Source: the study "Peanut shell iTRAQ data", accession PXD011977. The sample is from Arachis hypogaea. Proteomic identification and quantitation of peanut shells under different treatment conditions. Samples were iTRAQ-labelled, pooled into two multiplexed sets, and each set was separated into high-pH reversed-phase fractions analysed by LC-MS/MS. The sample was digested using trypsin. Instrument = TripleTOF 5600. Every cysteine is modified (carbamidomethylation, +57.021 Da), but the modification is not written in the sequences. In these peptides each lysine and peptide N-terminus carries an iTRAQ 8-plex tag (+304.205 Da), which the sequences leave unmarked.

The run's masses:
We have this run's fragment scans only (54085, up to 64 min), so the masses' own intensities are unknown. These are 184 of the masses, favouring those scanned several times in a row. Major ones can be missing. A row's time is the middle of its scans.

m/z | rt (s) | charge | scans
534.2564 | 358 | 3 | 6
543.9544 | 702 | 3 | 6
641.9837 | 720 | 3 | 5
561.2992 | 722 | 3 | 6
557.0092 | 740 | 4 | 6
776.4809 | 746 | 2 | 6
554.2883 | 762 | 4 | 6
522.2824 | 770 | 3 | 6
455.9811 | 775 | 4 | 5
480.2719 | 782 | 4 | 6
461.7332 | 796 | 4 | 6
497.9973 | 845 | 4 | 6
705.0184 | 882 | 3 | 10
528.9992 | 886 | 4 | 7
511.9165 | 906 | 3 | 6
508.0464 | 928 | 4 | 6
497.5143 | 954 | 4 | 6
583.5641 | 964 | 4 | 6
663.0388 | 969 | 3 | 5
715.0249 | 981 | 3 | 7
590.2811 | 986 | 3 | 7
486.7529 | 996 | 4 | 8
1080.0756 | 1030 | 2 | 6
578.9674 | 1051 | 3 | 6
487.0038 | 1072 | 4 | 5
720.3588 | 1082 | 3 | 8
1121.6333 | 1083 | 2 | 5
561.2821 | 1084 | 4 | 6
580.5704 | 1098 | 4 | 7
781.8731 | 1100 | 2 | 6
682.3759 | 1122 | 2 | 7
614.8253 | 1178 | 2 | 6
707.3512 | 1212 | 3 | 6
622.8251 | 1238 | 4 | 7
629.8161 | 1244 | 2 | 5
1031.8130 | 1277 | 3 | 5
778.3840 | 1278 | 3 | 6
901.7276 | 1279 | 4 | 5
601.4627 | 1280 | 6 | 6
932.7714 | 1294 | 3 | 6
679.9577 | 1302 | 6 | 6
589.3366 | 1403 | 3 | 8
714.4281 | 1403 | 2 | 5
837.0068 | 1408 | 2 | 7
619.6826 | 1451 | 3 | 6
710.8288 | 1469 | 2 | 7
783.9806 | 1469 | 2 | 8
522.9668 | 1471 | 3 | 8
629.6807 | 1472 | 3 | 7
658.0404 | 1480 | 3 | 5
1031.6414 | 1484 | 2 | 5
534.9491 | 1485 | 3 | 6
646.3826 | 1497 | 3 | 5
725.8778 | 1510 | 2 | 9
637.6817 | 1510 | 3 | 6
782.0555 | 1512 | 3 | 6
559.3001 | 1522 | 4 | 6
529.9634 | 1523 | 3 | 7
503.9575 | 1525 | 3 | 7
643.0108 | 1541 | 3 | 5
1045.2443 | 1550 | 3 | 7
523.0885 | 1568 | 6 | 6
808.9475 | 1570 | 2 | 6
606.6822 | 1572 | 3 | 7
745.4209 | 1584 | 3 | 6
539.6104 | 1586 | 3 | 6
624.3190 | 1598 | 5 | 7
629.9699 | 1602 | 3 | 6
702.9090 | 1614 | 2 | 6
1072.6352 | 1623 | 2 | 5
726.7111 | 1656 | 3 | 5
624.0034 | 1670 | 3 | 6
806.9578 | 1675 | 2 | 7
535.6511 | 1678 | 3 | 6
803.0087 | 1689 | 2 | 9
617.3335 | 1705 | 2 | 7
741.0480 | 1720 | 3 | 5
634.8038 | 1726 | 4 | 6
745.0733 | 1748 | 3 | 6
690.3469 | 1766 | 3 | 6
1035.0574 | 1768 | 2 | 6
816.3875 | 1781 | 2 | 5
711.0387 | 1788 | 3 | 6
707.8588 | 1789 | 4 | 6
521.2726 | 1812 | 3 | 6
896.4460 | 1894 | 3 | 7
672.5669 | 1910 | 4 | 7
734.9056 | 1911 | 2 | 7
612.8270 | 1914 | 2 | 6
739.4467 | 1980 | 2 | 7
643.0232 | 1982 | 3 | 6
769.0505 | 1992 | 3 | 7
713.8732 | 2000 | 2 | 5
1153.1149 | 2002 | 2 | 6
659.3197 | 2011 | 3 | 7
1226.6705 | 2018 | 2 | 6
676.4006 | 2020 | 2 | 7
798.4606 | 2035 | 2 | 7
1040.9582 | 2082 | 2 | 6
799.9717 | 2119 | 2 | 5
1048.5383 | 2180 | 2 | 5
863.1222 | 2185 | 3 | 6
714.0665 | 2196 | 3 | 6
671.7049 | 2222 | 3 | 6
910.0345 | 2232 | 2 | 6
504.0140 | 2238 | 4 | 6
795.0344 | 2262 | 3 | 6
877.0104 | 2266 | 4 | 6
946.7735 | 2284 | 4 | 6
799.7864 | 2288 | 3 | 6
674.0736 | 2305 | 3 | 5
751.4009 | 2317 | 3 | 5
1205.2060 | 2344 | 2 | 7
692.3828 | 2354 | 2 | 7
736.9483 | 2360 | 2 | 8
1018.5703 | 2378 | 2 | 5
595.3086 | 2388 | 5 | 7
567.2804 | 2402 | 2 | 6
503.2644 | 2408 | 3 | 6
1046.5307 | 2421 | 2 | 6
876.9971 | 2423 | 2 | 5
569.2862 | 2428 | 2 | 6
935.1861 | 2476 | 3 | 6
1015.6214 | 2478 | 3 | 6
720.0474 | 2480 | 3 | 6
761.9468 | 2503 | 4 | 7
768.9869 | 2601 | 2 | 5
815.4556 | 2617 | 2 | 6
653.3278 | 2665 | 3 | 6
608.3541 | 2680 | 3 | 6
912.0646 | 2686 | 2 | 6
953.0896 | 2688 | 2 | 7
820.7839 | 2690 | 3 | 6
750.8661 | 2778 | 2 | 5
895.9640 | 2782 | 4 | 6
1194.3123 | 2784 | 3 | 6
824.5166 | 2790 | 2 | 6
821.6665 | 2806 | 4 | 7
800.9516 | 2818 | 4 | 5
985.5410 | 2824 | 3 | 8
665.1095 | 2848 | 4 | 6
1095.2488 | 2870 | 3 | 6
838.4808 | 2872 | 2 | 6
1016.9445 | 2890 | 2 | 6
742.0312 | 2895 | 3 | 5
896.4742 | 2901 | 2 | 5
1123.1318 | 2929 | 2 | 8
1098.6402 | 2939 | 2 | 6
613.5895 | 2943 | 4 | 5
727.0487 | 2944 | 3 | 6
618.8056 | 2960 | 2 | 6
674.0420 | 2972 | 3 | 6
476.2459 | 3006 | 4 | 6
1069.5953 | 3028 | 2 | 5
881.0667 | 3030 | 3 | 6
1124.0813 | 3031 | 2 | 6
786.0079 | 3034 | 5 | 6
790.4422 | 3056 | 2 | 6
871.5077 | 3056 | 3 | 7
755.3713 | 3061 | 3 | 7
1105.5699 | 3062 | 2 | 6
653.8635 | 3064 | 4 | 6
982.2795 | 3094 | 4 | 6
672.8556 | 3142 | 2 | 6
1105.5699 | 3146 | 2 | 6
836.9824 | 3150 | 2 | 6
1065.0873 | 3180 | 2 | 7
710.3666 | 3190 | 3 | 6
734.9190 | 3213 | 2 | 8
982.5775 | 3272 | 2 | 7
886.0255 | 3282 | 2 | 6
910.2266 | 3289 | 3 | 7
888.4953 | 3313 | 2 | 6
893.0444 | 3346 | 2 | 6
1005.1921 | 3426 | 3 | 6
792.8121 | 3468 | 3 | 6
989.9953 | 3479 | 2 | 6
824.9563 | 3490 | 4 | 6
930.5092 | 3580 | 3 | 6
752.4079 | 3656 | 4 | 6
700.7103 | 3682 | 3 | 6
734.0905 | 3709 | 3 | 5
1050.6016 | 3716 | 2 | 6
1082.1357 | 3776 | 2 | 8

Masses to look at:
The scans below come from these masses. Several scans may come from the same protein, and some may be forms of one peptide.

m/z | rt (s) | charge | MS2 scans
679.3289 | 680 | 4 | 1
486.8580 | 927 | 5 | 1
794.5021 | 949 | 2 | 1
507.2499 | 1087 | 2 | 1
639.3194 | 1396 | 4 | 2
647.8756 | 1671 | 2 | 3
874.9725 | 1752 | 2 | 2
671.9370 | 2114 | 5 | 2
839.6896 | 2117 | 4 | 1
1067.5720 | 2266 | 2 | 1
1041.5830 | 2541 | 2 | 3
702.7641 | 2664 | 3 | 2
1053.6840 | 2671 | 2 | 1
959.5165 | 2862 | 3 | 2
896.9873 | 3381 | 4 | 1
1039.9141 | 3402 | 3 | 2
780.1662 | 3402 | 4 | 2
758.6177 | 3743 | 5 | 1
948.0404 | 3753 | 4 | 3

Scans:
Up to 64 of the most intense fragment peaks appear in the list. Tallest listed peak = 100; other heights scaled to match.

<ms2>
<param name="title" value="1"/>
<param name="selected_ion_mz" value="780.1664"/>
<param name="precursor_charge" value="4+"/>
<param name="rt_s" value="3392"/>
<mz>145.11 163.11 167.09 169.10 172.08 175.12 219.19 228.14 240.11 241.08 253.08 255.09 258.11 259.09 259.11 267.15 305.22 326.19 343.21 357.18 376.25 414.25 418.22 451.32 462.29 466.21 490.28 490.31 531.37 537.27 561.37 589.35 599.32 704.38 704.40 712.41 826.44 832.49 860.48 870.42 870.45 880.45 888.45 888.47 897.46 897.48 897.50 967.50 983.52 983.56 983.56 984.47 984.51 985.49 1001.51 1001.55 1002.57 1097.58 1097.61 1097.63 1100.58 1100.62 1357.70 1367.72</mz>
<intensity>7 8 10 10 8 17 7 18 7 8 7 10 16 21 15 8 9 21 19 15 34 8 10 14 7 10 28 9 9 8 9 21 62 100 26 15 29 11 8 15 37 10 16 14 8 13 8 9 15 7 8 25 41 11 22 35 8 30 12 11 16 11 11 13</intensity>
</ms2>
Annotation: y3 (343.21), y4 (414.25), y6 (599.32), y7 (712.41), y8 (826.44), y9 (897.48), y10 (984.51), y11 (1097.61), y14 (1367.72), b1 (376.25), b3 (589.35), b4 (704.38), b6 (888.47), b7 (1001.55), b8 (1100.62), b10 (1357.70), y3-NH3 (326.19), y9-NH3 (880.45), y10-NH3 (967.50), b6-H2O (870.45), b7-H2O (983.56), a2 (462.29), a3 (561.37), internal-VQE (357.18), internal-FFGN (466.21)
Peptide call: ANVDPSLVQEVFFGNVLSANLGQAPAR, confident
From: Uncharacterized protein (Ahy_A01g000656, A0A445EKU2)

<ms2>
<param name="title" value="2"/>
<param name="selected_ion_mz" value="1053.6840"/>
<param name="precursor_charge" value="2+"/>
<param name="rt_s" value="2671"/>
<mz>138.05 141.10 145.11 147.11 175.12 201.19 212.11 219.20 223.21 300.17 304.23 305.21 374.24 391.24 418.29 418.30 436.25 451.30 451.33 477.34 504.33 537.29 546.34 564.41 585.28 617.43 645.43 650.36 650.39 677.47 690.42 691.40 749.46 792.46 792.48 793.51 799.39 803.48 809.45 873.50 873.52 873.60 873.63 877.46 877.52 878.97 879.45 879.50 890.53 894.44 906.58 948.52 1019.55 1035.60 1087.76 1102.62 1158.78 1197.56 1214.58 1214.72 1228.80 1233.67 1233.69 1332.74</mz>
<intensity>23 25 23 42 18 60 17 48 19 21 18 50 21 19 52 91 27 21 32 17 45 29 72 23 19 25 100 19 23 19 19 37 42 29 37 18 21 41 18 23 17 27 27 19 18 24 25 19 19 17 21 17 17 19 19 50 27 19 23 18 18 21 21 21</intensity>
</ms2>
Annotation: y1 (451.33), y2 (564.41), y3 (677.47), y5 (873.60), y7 (1087.76), y8 (1158.78), b1 (436.25), b2 (537.29), b3 (650.39), b4 (749.46), b5 (877.52), b8-H2O (1102.62), cleaved tag (305.21)
Peptide call: MTIVQAATLPVILK, confident
From: ATP-dependent RNA helicase (Ahy_A08g041084, A0A445C1K7)

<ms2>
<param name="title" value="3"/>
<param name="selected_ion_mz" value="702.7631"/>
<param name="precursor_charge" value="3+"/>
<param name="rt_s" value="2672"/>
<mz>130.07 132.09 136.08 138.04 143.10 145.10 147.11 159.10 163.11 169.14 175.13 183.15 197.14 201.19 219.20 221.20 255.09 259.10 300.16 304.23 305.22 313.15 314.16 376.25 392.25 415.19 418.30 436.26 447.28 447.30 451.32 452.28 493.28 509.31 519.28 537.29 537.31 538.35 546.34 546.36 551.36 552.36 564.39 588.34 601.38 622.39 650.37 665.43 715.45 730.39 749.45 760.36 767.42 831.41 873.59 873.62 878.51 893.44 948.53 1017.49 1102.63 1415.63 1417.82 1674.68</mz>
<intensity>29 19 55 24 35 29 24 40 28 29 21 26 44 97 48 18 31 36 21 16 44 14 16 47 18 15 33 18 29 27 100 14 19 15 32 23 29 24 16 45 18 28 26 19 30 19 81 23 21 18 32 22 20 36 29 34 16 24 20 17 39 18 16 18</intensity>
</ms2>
The same neutral mass as scan 2, at another charge and at about the same time. Recurring here: scan 2's b3, b4 and y1.
Annotation: y1 (451.32), y5 (873.62), b1 (436.26), b2 (537.31), b3 (650.37), b4 (749.45), b6 (948.53), b2-H2O (519.28), b8-H2O (1102.63), a2 (509.31), a3 (622.39)
Peptide call: MTIVQAATLPVILK, confident
From: ATP-dependent RNA helicase (Ahy_A08g041084, A0A445C1K7)

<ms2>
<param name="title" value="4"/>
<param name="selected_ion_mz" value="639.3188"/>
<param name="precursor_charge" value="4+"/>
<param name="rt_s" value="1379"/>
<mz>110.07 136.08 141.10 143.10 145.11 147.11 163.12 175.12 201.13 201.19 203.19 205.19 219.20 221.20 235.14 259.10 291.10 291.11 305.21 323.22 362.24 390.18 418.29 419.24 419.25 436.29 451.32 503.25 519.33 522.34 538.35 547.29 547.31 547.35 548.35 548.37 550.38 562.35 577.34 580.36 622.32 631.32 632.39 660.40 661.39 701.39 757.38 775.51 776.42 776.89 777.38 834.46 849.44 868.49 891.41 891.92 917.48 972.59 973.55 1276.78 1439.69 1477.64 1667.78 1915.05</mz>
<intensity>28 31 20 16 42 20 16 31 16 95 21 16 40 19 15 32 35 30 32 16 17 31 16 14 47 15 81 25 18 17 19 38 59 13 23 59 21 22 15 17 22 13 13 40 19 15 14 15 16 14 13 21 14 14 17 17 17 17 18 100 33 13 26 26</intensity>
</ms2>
Annotation: y1 (451.32), y2 (580.36), y9 (1439.69), y10++ (776.89), y11 (1667.78), y12++ (891.41), b1 (419.25), b2 (547.31), b3 (660.40), y2-H2O (562.35), a3 (632.39), cleaved tag (305.21)
Peptide call: NQLINDLENSRDEEEK, confident
From: WEB family protein (Ahy_B03g067580, A0A445A763)

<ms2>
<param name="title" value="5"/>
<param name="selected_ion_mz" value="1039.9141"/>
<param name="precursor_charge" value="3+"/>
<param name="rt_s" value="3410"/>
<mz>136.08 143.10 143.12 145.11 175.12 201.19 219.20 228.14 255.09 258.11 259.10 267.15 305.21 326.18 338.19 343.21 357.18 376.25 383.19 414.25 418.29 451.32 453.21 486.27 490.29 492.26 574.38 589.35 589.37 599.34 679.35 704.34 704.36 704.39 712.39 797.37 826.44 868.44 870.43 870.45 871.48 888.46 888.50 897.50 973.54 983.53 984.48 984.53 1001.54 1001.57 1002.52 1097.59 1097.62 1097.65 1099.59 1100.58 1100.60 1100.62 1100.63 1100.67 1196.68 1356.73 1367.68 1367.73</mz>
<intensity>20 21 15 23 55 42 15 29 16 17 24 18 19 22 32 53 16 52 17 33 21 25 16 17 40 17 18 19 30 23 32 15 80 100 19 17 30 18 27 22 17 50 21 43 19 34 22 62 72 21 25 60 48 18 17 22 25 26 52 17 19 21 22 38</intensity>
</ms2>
The same neutral mass as scan 1, in a different charge state and at about the same time. Recurring here: that scan's b8, y3, y4, y8, y9, y10, y11 and y14.
Annotation: y3 (343.21), y4 (414.25), y8 (826.44), y9 (897.50), y10 (984.53), y11 (1097.59), y12 (1196.68), y14 (1367.73), b1 (376.25), b2 (490.29), b3 (589.37), b4 (704.39), b6 (888.46), b7 (1001.57), b8 (1100.62), y3-NH3 (326.18), b6-H2O (870.45), b7-H2O (983.53), cleaved tag (305.21)
Peptide call: ANVDPSLVQEVFFGNVLSANLGQAPAR, confident
From: Uncharacterized protein (Ahy_A01g000656, A0A445EKU2)

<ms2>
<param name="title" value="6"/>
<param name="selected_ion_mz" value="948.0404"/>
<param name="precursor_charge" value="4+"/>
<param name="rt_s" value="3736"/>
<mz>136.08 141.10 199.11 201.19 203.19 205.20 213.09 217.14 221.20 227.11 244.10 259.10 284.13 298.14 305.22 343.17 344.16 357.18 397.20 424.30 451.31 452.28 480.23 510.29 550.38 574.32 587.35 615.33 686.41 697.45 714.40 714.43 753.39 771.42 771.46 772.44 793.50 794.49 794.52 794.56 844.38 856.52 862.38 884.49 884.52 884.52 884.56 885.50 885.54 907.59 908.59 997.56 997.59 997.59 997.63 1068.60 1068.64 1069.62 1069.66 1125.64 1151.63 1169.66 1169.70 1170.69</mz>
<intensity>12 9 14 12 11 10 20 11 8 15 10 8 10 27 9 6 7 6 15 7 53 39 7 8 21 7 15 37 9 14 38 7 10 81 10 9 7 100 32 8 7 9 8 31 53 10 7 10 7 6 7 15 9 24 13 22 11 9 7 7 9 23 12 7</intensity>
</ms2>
Annotation: y1 (451.31), y2 (550.38), y3 (697.45), y4 (794.52), y5 (907.59), b1 (452.28), b2 (615.33), b3 (714.40), b4 (771.42), b5 (884.52), b6 (997.59), b7 (1068.64), b8 (1169.70), a2 (587.35), a3 (686.41), internal-PEAV (397.20)
Peptide call: FYVGLLATPDAGTGYVTPEAVLNEVLPFVK, fairly confident
From: Acidic endochitinase (Ahy_B02g057421, A0A445ACC7)

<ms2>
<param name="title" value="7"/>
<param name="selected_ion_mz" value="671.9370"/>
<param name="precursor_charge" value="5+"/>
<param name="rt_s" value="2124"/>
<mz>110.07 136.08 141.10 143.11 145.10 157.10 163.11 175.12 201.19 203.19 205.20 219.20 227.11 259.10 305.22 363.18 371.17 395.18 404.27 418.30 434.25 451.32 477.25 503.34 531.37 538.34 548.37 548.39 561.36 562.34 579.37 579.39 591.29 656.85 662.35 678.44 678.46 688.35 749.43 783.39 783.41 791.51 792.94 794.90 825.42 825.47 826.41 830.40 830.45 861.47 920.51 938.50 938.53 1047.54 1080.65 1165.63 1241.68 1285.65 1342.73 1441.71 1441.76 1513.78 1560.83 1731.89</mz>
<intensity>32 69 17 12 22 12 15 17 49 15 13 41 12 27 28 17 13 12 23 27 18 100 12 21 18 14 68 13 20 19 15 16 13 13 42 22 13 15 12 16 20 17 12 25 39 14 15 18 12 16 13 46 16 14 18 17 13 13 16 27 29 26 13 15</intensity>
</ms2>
Annotation: y1 (451.32), y2 (579.39), y3 (678.44), b2 (503.34), b5 (861.47), b9 (1241.68), b10++ (656.85), b11 (1441.76), b12++ (794.90)
Peptide call: VVGWDVSHGAEFAPSADDGYTVIVQK, fairly confident
From: Patellin-3 (Ahy_B03g067309, A0A445A6E4)

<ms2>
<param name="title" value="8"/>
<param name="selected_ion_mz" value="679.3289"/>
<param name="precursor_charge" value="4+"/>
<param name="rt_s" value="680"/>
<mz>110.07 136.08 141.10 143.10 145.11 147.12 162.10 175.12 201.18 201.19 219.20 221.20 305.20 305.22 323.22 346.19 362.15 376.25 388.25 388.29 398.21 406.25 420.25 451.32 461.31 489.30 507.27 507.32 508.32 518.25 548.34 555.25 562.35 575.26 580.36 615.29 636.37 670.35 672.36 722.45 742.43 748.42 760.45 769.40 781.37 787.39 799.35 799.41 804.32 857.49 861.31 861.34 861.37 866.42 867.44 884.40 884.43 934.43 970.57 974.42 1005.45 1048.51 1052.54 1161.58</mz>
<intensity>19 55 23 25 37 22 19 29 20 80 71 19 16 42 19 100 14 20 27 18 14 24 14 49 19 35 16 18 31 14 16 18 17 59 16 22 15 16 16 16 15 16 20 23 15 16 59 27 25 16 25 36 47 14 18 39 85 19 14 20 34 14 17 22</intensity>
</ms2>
Annotation: y1 (175.12), y4 (346.19), y7 (575.26), y10 (804.32), y11 (861.34), y12 (974.42), y16++ (867.44), b1 (406.25), b4 (769.40), b5 (884.43), b2-H2O (489.30), b3-H2O (636.37), b5-H2O (866.42), internal-DPPK (742.43), internal-PKTE (760.45)
Peptide call: TTFDDPPKTEIGGGDGGDGGGR, fairly confident
From: Protein RETICULATA-RELATED 1 (Ahy_B08g093983, A0A444Y7N7)

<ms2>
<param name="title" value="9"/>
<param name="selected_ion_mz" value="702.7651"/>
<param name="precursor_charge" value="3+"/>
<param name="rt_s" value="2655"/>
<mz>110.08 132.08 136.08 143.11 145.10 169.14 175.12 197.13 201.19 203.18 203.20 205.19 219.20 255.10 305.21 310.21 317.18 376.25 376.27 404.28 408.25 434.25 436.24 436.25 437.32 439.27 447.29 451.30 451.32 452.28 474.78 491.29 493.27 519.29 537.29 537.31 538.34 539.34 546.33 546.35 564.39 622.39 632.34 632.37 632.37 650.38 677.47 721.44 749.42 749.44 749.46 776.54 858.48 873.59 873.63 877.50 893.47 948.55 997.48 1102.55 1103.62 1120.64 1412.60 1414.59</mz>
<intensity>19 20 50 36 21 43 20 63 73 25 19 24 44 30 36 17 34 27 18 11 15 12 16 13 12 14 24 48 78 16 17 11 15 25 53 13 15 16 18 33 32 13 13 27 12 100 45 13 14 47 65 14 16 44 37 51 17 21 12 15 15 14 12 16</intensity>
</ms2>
Same precursor as scan 3 and at about the same time. Shared peaks include that scan's b1, b3, b4, b6 and y1.
Annotation: y1 (451.32), y2 (564.39), y3 (677.47), y4 (776.54), y5 (873.59), b1 (436.25), b2 (537.29), b3 (650.38), b4 (749.46), b5 (877.50), b6 (948.55), b8 (1120.64), b2-H2O (519.29), b3-H2O (632.37), b8-NH3 (1103.62), a1 (408.25), a3 (622.39), cleaved tag (305.21)
Peptide call: MTIVQAATLPVILK, confident
From: ATP-dependent RNA helicase (Ahy_A08g041084, A0A445C1K7)

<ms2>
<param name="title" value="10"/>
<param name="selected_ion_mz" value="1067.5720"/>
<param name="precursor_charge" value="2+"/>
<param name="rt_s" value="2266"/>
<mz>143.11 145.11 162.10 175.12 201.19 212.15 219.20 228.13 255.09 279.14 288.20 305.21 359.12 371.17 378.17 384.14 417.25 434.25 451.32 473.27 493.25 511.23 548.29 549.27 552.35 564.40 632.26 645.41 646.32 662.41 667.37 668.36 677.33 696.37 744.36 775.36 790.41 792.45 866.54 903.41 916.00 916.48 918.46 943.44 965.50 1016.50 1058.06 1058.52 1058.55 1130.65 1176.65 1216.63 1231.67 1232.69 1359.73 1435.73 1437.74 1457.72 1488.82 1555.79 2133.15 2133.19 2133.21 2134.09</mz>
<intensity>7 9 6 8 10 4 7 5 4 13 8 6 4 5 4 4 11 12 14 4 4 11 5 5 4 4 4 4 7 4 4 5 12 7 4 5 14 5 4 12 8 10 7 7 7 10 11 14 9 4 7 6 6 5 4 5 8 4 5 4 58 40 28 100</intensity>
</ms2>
Annotation: y2 (288.20), y3 (417.25), y5 (646.32), y6 (775.36), y7 (903.41), y8 (1016.50), y10 (1216.63), b1 (434.25), b2 (548.29), b3 (677.33), b4 (790.41), b8 (1231.67), b9 (1359.73), precursor-H2O++ (1058.55), precursor (2134.09), cleaved tag (305.21)
Peptide call: ENELQSIIQENDELR, confident
From: WEB family protein (Ahy_B03g067580, A0A445A763)

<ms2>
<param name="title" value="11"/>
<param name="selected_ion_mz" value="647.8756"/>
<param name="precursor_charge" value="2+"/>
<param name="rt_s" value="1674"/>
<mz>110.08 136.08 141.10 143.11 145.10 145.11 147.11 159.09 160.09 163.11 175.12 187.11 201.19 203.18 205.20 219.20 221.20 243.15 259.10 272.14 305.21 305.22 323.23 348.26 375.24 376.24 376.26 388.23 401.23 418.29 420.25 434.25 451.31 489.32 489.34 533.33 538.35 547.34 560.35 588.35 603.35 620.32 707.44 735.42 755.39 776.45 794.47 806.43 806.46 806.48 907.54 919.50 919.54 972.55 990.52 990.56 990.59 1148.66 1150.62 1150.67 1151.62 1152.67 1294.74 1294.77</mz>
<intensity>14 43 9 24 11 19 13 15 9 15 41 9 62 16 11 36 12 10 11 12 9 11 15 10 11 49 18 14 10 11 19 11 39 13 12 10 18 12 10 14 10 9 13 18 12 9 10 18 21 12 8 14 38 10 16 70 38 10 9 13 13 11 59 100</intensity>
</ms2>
Annotation: y3 (388.23), y5 (588.35), y6 (735.42), y7 (806.46), y8 (919.54), b2 (489.34), b4 (707.44), b5 (794.47), b6 (907.54), b5-H2O (776.45), a1 (348.26), precursor (1294.77)
Peptide call: ALAFSLVNR, tentative; ALAFSIVNR, tentative
The I/L forms fit the peaks equally well.
From: Sulfotransferase domain-containing protein (Ahy_B01g051477, A0A445ALX6)

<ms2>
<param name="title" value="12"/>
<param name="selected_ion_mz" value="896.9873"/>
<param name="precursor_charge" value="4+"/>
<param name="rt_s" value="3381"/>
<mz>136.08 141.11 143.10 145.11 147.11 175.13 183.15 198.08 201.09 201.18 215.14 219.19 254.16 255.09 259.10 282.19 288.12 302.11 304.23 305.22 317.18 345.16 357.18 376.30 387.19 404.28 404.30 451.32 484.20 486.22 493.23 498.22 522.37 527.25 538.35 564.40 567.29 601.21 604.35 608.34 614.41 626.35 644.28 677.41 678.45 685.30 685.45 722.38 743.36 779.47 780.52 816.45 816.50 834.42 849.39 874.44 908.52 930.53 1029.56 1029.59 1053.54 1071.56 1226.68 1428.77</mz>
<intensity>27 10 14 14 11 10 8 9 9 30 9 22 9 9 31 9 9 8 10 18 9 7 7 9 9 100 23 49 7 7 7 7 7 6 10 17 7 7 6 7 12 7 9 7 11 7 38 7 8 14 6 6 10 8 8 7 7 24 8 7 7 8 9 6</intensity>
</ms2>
Annotation: y1 (451.32), y2 (564.40), y3 (678.45), y5 (908.52), b1 (404.28), b3 (614.41), b4 (685.45), b5 (816.50), b6 (930.53), b7 (1029.59), b9-H2O (1226.68), internal-SAE (288.12), internal-MNV (345.16), internal-VYET (493.23), imm. Y (136.08)
Peptide call: VPIAMNVNTIDDALSAEVAADVYETNIK, fairly confident
From: Glucosamine/galactosamine-6-phosphate isomerase domain-containing protein (Ahy_A07g034189, A0A445CB67)

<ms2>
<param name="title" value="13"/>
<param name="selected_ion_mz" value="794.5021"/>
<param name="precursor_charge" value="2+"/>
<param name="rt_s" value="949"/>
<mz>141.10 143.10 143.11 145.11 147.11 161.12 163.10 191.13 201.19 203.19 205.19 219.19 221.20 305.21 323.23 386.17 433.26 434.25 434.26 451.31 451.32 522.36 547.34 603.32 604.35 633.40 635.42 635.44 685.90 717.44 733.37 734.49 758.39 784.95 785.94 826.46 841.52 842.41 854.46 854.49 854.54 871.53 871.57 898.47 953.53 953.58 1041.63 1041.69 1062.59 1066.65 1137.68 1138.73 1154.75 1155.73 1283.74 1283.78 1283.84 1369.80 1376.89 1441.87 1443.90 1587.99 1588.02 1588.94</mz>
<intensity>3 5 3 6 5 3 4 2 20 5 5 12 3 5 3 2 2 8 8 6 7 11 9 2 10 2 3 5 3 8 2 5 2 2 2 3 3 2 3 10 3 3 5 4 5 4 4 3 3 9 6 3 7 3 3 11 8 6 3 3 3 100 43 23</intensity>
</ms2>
Annotation: y1 (451.32), y2 (522.36), y3 (635.44), y5 (871.57), y7 (1041.69), y8 (1154.75), b2 (547.34), b3 (604.35), b4 (717.44), b5 (854.49), b6 (953.58), b7 (1066.65), b8 (1137.68), y5-NH3 (854.54), cleaved tag (305.21)
Peptide call: ELGLHVIAK, confident
From: Uncharacterized protein (Ahy_A01g000656, A0A445EKU2)

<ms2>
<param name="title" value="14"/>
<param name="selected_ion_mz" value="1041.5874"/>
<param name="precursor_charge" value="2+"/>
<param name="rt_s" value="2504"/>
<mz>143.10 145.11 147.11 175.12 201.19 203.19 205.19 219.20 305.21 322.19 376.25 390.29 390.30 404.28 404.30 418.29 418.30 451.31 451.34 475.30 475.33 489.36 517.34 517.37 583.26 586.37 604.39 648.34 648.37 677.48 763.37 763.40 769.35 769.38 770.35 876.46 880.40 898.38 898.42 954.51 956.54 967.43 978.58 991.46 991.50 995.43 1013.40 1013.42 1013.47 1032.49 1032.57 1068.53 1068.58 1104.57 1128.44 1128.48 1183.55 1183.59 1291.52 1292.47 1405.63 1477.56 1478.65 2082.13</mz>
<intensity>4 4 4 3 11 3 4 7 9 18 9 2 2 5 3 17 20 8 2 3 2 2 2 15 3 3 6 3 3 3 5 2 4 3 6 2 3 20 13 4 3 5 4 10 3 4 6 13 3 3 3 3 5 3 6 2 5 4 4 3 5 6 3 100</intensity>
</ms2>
Annotation: y1 (451.31), y3 (677.48), y6 (978.58), b1 (404.28), b3 (648.34), b4 (763.37), b5 (876.46), b6 (991.50), b7 (1104.57), precursor-H2O++ (1032.57), precursor (2082.13)
Peptide call: VEDDLDIGEDLLK, fairly confident
From: S-acyltransferase (Ahy_B05g073814, A0A444YX43)

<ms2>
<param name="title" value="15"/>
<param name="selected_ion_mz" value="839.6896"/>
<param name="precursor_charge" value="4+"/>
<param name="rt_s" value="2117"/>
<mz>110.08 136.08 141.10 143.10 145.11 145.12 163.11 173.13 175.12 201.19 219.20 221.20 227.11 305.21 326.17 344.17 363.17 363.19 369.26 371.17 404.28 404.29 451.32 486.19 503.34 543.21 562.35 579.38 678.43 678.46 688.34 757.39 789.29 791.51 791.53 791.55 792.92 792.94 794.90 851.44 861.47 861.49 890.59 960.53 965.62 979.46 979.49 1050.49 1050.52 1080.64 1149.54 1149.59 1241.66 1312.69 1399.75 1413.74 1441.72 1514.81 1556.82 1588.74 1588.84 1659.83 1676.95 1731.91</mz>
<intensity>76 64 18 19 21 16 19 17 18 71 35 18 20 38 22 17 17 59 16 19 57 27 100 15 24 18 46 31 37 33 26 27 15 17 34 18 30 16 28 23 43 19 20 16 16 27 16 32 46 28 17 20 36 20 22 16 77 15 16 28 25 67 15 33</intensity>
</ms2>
The same neutral mass as scan 7, in a different charge state and at about the same time. Shared peaks include that scan's b2, b5, b9, b12++, y1 and y2.
Annotation: y1 (451.32), y2 (579.38), y3 (678.46), y4 (791.53), y5 (890.59), b1 (404.28), b2 (503.34), b5 (861.47), b6 (960.53), b9 (1241.66), b10 (1312.69), b11 (1441.72), b12 (1588.84), b12++ (794.90), b13 (1659.83), y2-NH3 (562.35), a11 (1413.74), internal-PSADDG (543.21)
Peptide call: VVGWDVSHGAEFAPSADDGYTVIVQK, confident
From: Patellin-3 (Ahy_B03g067309, A0A445A6E4)

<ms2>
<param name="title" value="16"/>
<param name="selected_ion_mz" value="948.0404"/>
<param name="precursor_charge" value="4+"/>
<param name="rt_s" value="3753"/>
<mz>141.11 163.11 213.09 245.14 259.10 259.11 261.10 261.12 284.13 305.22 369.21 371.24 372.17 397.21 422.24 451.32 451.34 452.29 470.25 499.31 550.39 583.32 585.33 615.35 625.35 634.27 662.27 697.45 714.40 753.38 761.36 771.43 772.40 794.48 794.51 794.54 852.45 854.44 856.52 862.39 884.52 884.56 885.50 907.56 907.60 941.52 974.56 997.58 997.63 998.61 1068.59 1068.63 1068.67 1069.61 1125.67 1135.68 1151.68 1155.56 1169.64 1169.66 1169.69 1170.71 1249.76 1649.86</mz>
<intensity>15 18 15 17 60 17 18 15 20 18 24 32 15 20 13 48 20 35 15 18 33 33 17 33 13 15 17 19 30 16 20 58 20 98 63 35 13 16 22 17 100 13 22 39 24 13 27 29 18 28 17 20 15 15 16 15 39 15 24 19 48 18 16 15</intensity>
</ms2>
Same precursor as scan 6 and at about the same time. The peaks in common include that scan's b5, b7, b8, y1, y2, y3, y4 and y5.
Annotation: y1 (451.32), y2 (550.39), y3 (697.45), y4 (794.51), y5 (907.60), y8 (1249.76), b1 (452.29), b2 (615.35), b3 (714.40), b4 (771.43), b5 (884.52), b7 (1068.63), b8 (1169.69), b8-H2O (1151.68), b14-H2O (1649.86), a5 (856.52), internal-PDA (284.13)
Peptide call: FYVGLLATPDAGTGYVTPEAVLNEVLPFVK, fairly confident
From: Acidic endochitinase (Ahy_B02g057421, A0A445ACC7)

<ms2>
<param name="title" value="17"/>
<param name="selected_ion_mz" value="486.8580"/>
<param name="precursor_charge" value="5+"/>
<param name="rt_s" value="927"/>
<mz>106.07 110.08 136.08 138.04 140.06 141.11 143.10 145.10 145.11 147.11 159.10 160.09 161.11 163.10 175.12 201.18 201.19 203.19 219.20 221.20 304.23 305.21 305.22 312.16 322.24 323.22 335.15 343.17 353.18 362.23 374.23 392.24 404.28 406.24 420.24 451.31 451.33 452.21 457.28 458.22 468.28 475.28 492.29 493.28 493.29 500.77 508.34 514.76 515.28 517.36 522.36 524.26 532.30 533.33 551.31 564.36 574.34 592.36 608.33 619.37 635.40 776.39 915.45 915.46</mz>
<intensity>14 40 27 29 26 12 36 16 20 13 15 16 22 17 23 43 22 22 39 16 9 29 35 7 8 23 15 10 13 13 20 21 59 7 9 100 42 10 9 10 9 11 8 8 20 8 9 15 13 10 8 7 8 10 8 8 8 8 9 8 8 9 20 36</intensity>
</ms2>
Annotation: -
Peptide call: unidentified

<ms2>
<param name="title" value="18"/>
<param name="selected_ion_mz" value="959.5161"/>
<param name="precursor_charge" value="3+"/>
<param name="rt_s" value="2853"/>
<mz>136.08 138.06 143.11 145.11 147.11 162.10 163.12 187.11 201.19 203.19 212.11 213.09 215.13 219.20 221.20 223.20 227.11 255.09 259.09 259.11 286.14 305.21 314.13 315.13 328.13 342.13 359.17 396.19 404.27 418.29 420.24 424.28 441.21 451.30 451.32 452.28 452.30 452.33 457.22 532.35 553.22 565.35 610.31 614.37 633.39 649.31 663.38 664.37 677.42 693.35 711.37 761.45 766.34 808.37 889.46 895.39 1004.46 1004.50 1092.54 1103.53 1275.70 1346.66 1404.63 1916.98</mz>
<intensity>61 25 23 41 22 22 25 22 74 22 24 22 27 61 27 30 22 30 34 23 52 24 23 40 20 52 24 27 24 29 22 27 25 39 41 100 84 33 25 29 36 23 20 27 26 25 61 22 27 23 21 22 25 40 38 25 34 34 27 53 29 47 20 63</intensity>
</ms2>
Annotation: y1 (451.32), y3 (761.45), y8 (1275.70), b1 (452.28), b3 (663.38), b5 (889.46), b6 (1004.50), b9 (1346.66), a1 (424.28), cleaved tag (305.21)
Peptide call: FPNPEDVNEAAIGDLQTFYK, fairly confident
From: arginine--tRNA ligase (Ahy_B07g087421, A0A444YC37)

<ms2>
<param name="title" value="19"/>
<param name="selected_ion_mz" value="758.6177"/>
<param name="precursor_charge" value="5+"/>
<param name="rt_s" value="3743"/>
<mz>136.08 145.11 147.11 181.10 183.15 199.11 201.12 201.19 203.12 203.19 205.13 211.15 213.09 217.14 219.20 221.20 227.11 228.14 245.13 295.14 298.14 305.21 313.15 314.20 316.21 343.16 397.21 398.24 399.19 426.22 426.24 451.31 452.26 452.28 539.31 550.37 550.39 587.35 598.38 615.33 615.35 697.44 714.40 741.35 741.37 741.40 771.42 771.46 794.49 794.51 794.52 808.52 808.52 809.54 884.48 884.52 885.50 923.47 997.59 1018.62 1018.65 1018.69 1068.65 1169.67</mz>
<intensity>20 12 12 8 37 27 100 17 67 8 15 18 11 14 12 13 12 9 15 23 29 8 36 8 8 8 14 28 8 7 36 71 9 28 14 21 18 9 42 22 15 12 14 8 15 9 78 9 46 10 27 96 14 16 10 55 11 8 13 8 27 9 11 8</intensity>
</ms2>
Same neutral mass as scan 6, at another charge and at about the same time. Recurring here: scan 6's b1, b3, b4, b5, b6, b7, y1 and y4.
Annotation: y1 (451.31), y2 (550.39), y4 (794.51), b1 (452.28), b2 (615.35), b3 (714.40), b4 (771.42), b5 (884.52), b6 (997.59), b7 (1068.65), b8 (1169.67), a2 (587.35), internal-PEA (298.14), internal-NEV (343.16), internal-PEAV (397.21), internal-AVLN (398.24), cleaved tag (305.21)
Peptide call: FYVGLLATPDAGTGYVTPEAVLNEVLPFVK, fairly confident
From: Acidic endochitinase (Ahy_B02g057421, A0A445ACC7)

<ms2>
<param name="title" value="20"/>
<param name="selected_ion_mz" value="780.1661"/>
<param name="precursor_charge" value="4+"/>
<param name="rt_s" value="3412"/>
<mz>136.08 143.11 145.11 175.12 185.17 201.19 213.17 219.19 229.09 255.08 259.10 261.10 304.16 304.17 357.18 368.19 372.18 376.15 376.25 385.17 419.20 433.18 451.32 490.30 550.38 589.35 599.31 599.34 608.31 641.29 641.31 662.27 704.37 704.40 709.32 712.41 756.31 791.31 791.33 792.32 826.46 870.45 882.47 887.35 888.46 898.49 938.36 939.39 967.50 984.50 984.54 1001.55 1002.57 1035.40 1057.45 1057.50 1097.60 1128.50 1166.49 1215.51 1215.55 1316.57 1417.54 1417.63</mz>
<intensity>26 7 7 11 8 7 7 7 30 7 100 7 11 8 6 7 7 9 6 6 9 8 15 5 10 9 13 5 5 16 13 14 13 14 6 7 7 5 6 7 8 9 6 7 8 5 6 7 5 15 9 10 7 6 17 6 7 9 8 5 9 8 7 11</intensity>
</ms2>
Same precursor as scan 1 and at about the same time. Recurring here: that scan's b1, b3, b6, b7, y6, y7, y8 and y11.
Annotation: y1 (175.12), y6 (599.34), y7 (712.41), y8 (826.46), y10 (984.54), y11 (1097.60), b1 (376.25), b2 (490.30), b3 (589.35), b4 (704.40), b6 (888.46), b7 (1001.55), y10-NH3 (967.50), b6-H2O (870.45)
Peptide call: ANVDPSLVQEVFFGNVLSANLGQAPAR, fairly confident
From: Uncharacterized protein (Ahy_A01g000656, A0A445EKU2)

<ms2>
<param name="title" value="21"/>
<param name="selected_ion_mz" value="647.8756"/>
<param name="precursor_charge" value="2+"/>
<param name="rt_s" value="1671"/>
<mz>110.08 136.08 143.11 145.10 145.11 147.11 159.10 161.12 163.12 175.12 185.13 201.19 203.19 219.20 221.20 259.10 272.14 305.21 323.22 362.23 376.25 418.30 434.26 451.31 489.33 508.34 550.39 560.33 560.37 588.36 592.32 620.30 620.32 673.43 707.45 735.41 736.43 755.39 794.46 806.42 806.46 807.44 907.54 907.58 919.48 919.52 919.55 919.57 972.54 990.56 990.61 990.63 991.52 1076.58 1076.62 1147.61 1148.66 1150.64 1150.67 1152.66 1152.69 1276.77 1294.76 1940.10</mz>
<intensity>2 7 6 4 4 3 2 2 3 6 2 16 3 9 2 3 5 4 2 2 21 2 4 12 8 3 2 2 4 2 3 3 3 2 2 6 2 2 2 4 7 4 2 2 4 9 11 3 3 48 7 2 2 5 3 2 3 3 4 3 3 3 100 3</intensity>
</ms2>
Annotation: y1 (175.12), y5 (588.36), y6 (735.41), y7 (806.46), y8 (919.55), b1 (376.25), b2 (489.33), b3 (560.37), b4 (707.45), b5 (794.46), b6 (907.54), y2-NH3 (272.14)
Peptide call: ALAFSLVNR, tentative; ALAFSIVNR, tentative
The I/L forms fit the peaks equally well.
From: Sulfotransferase domain-containing protein (Ahy_B01g051477, A0A445ALX6)

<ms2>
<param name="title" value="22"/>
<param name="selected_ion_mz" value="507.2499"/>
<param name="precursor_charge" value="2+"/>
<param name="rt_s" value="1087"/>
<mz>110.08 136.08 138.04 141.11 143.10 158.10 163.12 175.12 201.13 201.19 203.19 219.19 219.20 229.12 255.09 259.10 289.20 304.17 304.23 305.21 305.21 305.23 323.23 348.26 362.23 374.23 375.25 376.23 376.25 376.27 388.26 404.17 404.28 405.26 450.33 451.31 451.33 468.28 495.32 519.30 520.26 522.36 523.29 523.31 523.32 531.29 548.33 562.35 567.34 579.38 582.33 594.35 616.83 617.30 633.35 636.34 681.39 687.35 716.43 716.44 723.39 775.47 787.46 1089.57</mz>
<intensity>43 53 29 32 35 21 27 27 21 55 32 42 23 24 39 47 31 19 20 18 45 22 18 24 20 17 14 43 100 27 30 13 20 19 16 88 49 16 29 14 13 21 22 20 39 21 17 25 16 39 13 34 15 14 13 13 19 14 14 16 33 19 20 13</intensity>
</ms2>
Annotation: -
Peptide call: no peptide assigned

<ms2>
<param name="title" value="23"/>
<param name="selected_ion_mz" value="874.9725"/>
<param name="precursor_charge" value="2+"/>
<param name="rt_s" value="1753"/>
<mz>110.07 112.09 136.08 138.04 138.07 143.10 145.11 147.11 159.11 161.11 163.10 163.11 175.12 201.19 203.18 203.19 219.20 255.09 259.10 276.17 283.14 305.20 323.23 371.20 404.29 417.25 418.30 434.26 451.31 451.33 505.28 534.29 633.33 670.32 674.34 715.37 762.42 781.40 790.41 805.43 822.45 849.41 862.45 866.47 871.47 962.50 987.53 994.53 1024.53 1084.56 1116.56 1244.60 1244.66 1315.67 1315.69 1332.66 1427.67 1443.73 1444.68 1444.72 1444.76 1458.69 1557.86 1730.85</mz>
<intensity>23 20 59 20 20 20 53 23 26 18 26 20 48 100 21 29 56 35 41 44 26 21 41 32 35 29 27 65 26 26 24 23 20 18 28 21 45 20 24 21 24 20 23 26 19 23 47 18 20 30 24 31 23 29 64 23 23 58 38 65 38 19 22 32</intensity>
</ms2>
Annotation: y3 (417.25), y5 (674.34), y8 (987.53), y10 (1244.66), y11 (1315.69), b1 (434.26), b5 (849.41), b6 (962.50), b9-NH3 (1315.67), precursor-NH3++ (866.47)
Peptide call: EAQESILQEIER, confident
From: alpha-amylase (Ahy_B03g062616, A0A444ZUQ8)

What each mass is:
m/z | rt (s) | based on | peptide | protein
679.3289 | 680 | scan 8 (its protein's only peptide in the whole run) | TTFDDPPKTEIGGGDGGDGGGR | Protein RETICULATA-RELATED 1 (A0A444Y7N7) (rests on one peptide)
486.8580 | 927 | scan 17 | unassigned | -
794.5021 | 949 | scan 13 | ELGLHVIAK | Uncharacterized protein (A0A445EKU2)
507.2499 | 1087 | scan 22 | unassigned | -
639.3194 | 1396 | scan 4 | NQLINDLENSRDEEEK | WEB family protein (A0A445A763)
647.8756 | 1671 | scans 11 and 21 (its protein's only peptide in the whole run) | ALAFSLVNR (I or L uncertain) | Sulfotransferase domain-containing protein (A0A445ALX6) (rests on one peptide)
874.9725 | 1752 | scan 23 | EAQESILQEIER | alpha-amylase (A0A444ZUQ8)
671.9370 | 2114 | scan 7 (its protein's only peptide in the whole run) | VVGWDVSHGAEFAPSADDGYTVIVQK | Patellin-3 (A0A445A6E4) (rests on one peptide)
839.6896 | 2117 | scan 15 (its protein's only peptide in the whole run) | VVGWDVSHGAEFAPSADDGYTVIVQK | Patellin-3 (A0A445A6E4) (rests on one peptide)
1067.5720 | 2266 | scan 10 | ENELQSIIQENDELR | WEB family protein (A0A445A763)
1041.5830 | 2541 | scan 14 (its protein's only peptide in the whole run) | VEDDLDIGEDLLK | S-acyltransferase (A0A444YX43) (rests on one peptide)
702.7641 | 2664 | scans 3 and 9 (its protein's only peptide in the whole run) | MTIVQAATLPVILK | ATP-dependent RNA helicase (A0A445C1K7) (rests on one peptide)
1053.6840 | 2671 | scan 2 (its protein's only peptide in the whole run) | MTIVQAATLPVILK | ATP-dependent RNA helicase (A0A445C1K7) (rests on one peptide)
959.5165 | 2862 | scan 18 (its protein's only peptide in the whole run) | FPNPEDVNEAAIGDLQTFYK | arginine--tRNA ligase (A0A444YC37) (rests on one peptide)
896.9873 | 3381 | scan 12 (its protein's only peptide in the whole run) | VPIAMNVNTIDDALSAEVAADVYETNIK | Glucosamine/galactosamine-6-phosphate isomerase domain-containing protein (A0A445CB67) (rests on one peptide)
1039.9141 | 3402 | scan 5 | ANVDPSLVQEVFFGNVLSANLGQAPAR | Uncharacterized protein (A0A445EKU2)
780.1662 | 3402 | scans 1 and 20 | ANVDPSLVQEVFFGNVLSANLGQAPAR | Uncharacterized protein (A0A445EKU2)
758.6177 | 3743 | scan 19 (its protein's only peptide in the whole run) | FYVGLLATPDAGTGYVTPEAVLNEVLPFVK | Acidic endochitinase (A0A445ACC7) (rests on one peptide)
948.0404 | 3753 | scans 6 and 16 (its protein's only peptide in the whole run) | FYVGLLATPDAGTGYVTPEAVLNEVLPFVK | Acidic endochitinase (A0A445ACC7) (rests on one peptide)

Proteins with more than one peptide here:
- Scans 1, 5, 13 and 20: 2 peptides of Uncharacterized protein (Ahy_A01g000656, A0A445EKU2). These scans cover residues 45-71 and 272-280 of its 435 residues.
- Scans 4 and 10: 2 peptides of WEB family protein (Ahy_B03g067580, A0A445A763). These scans cover residues 441-456 and 627-641 of its 847 residues.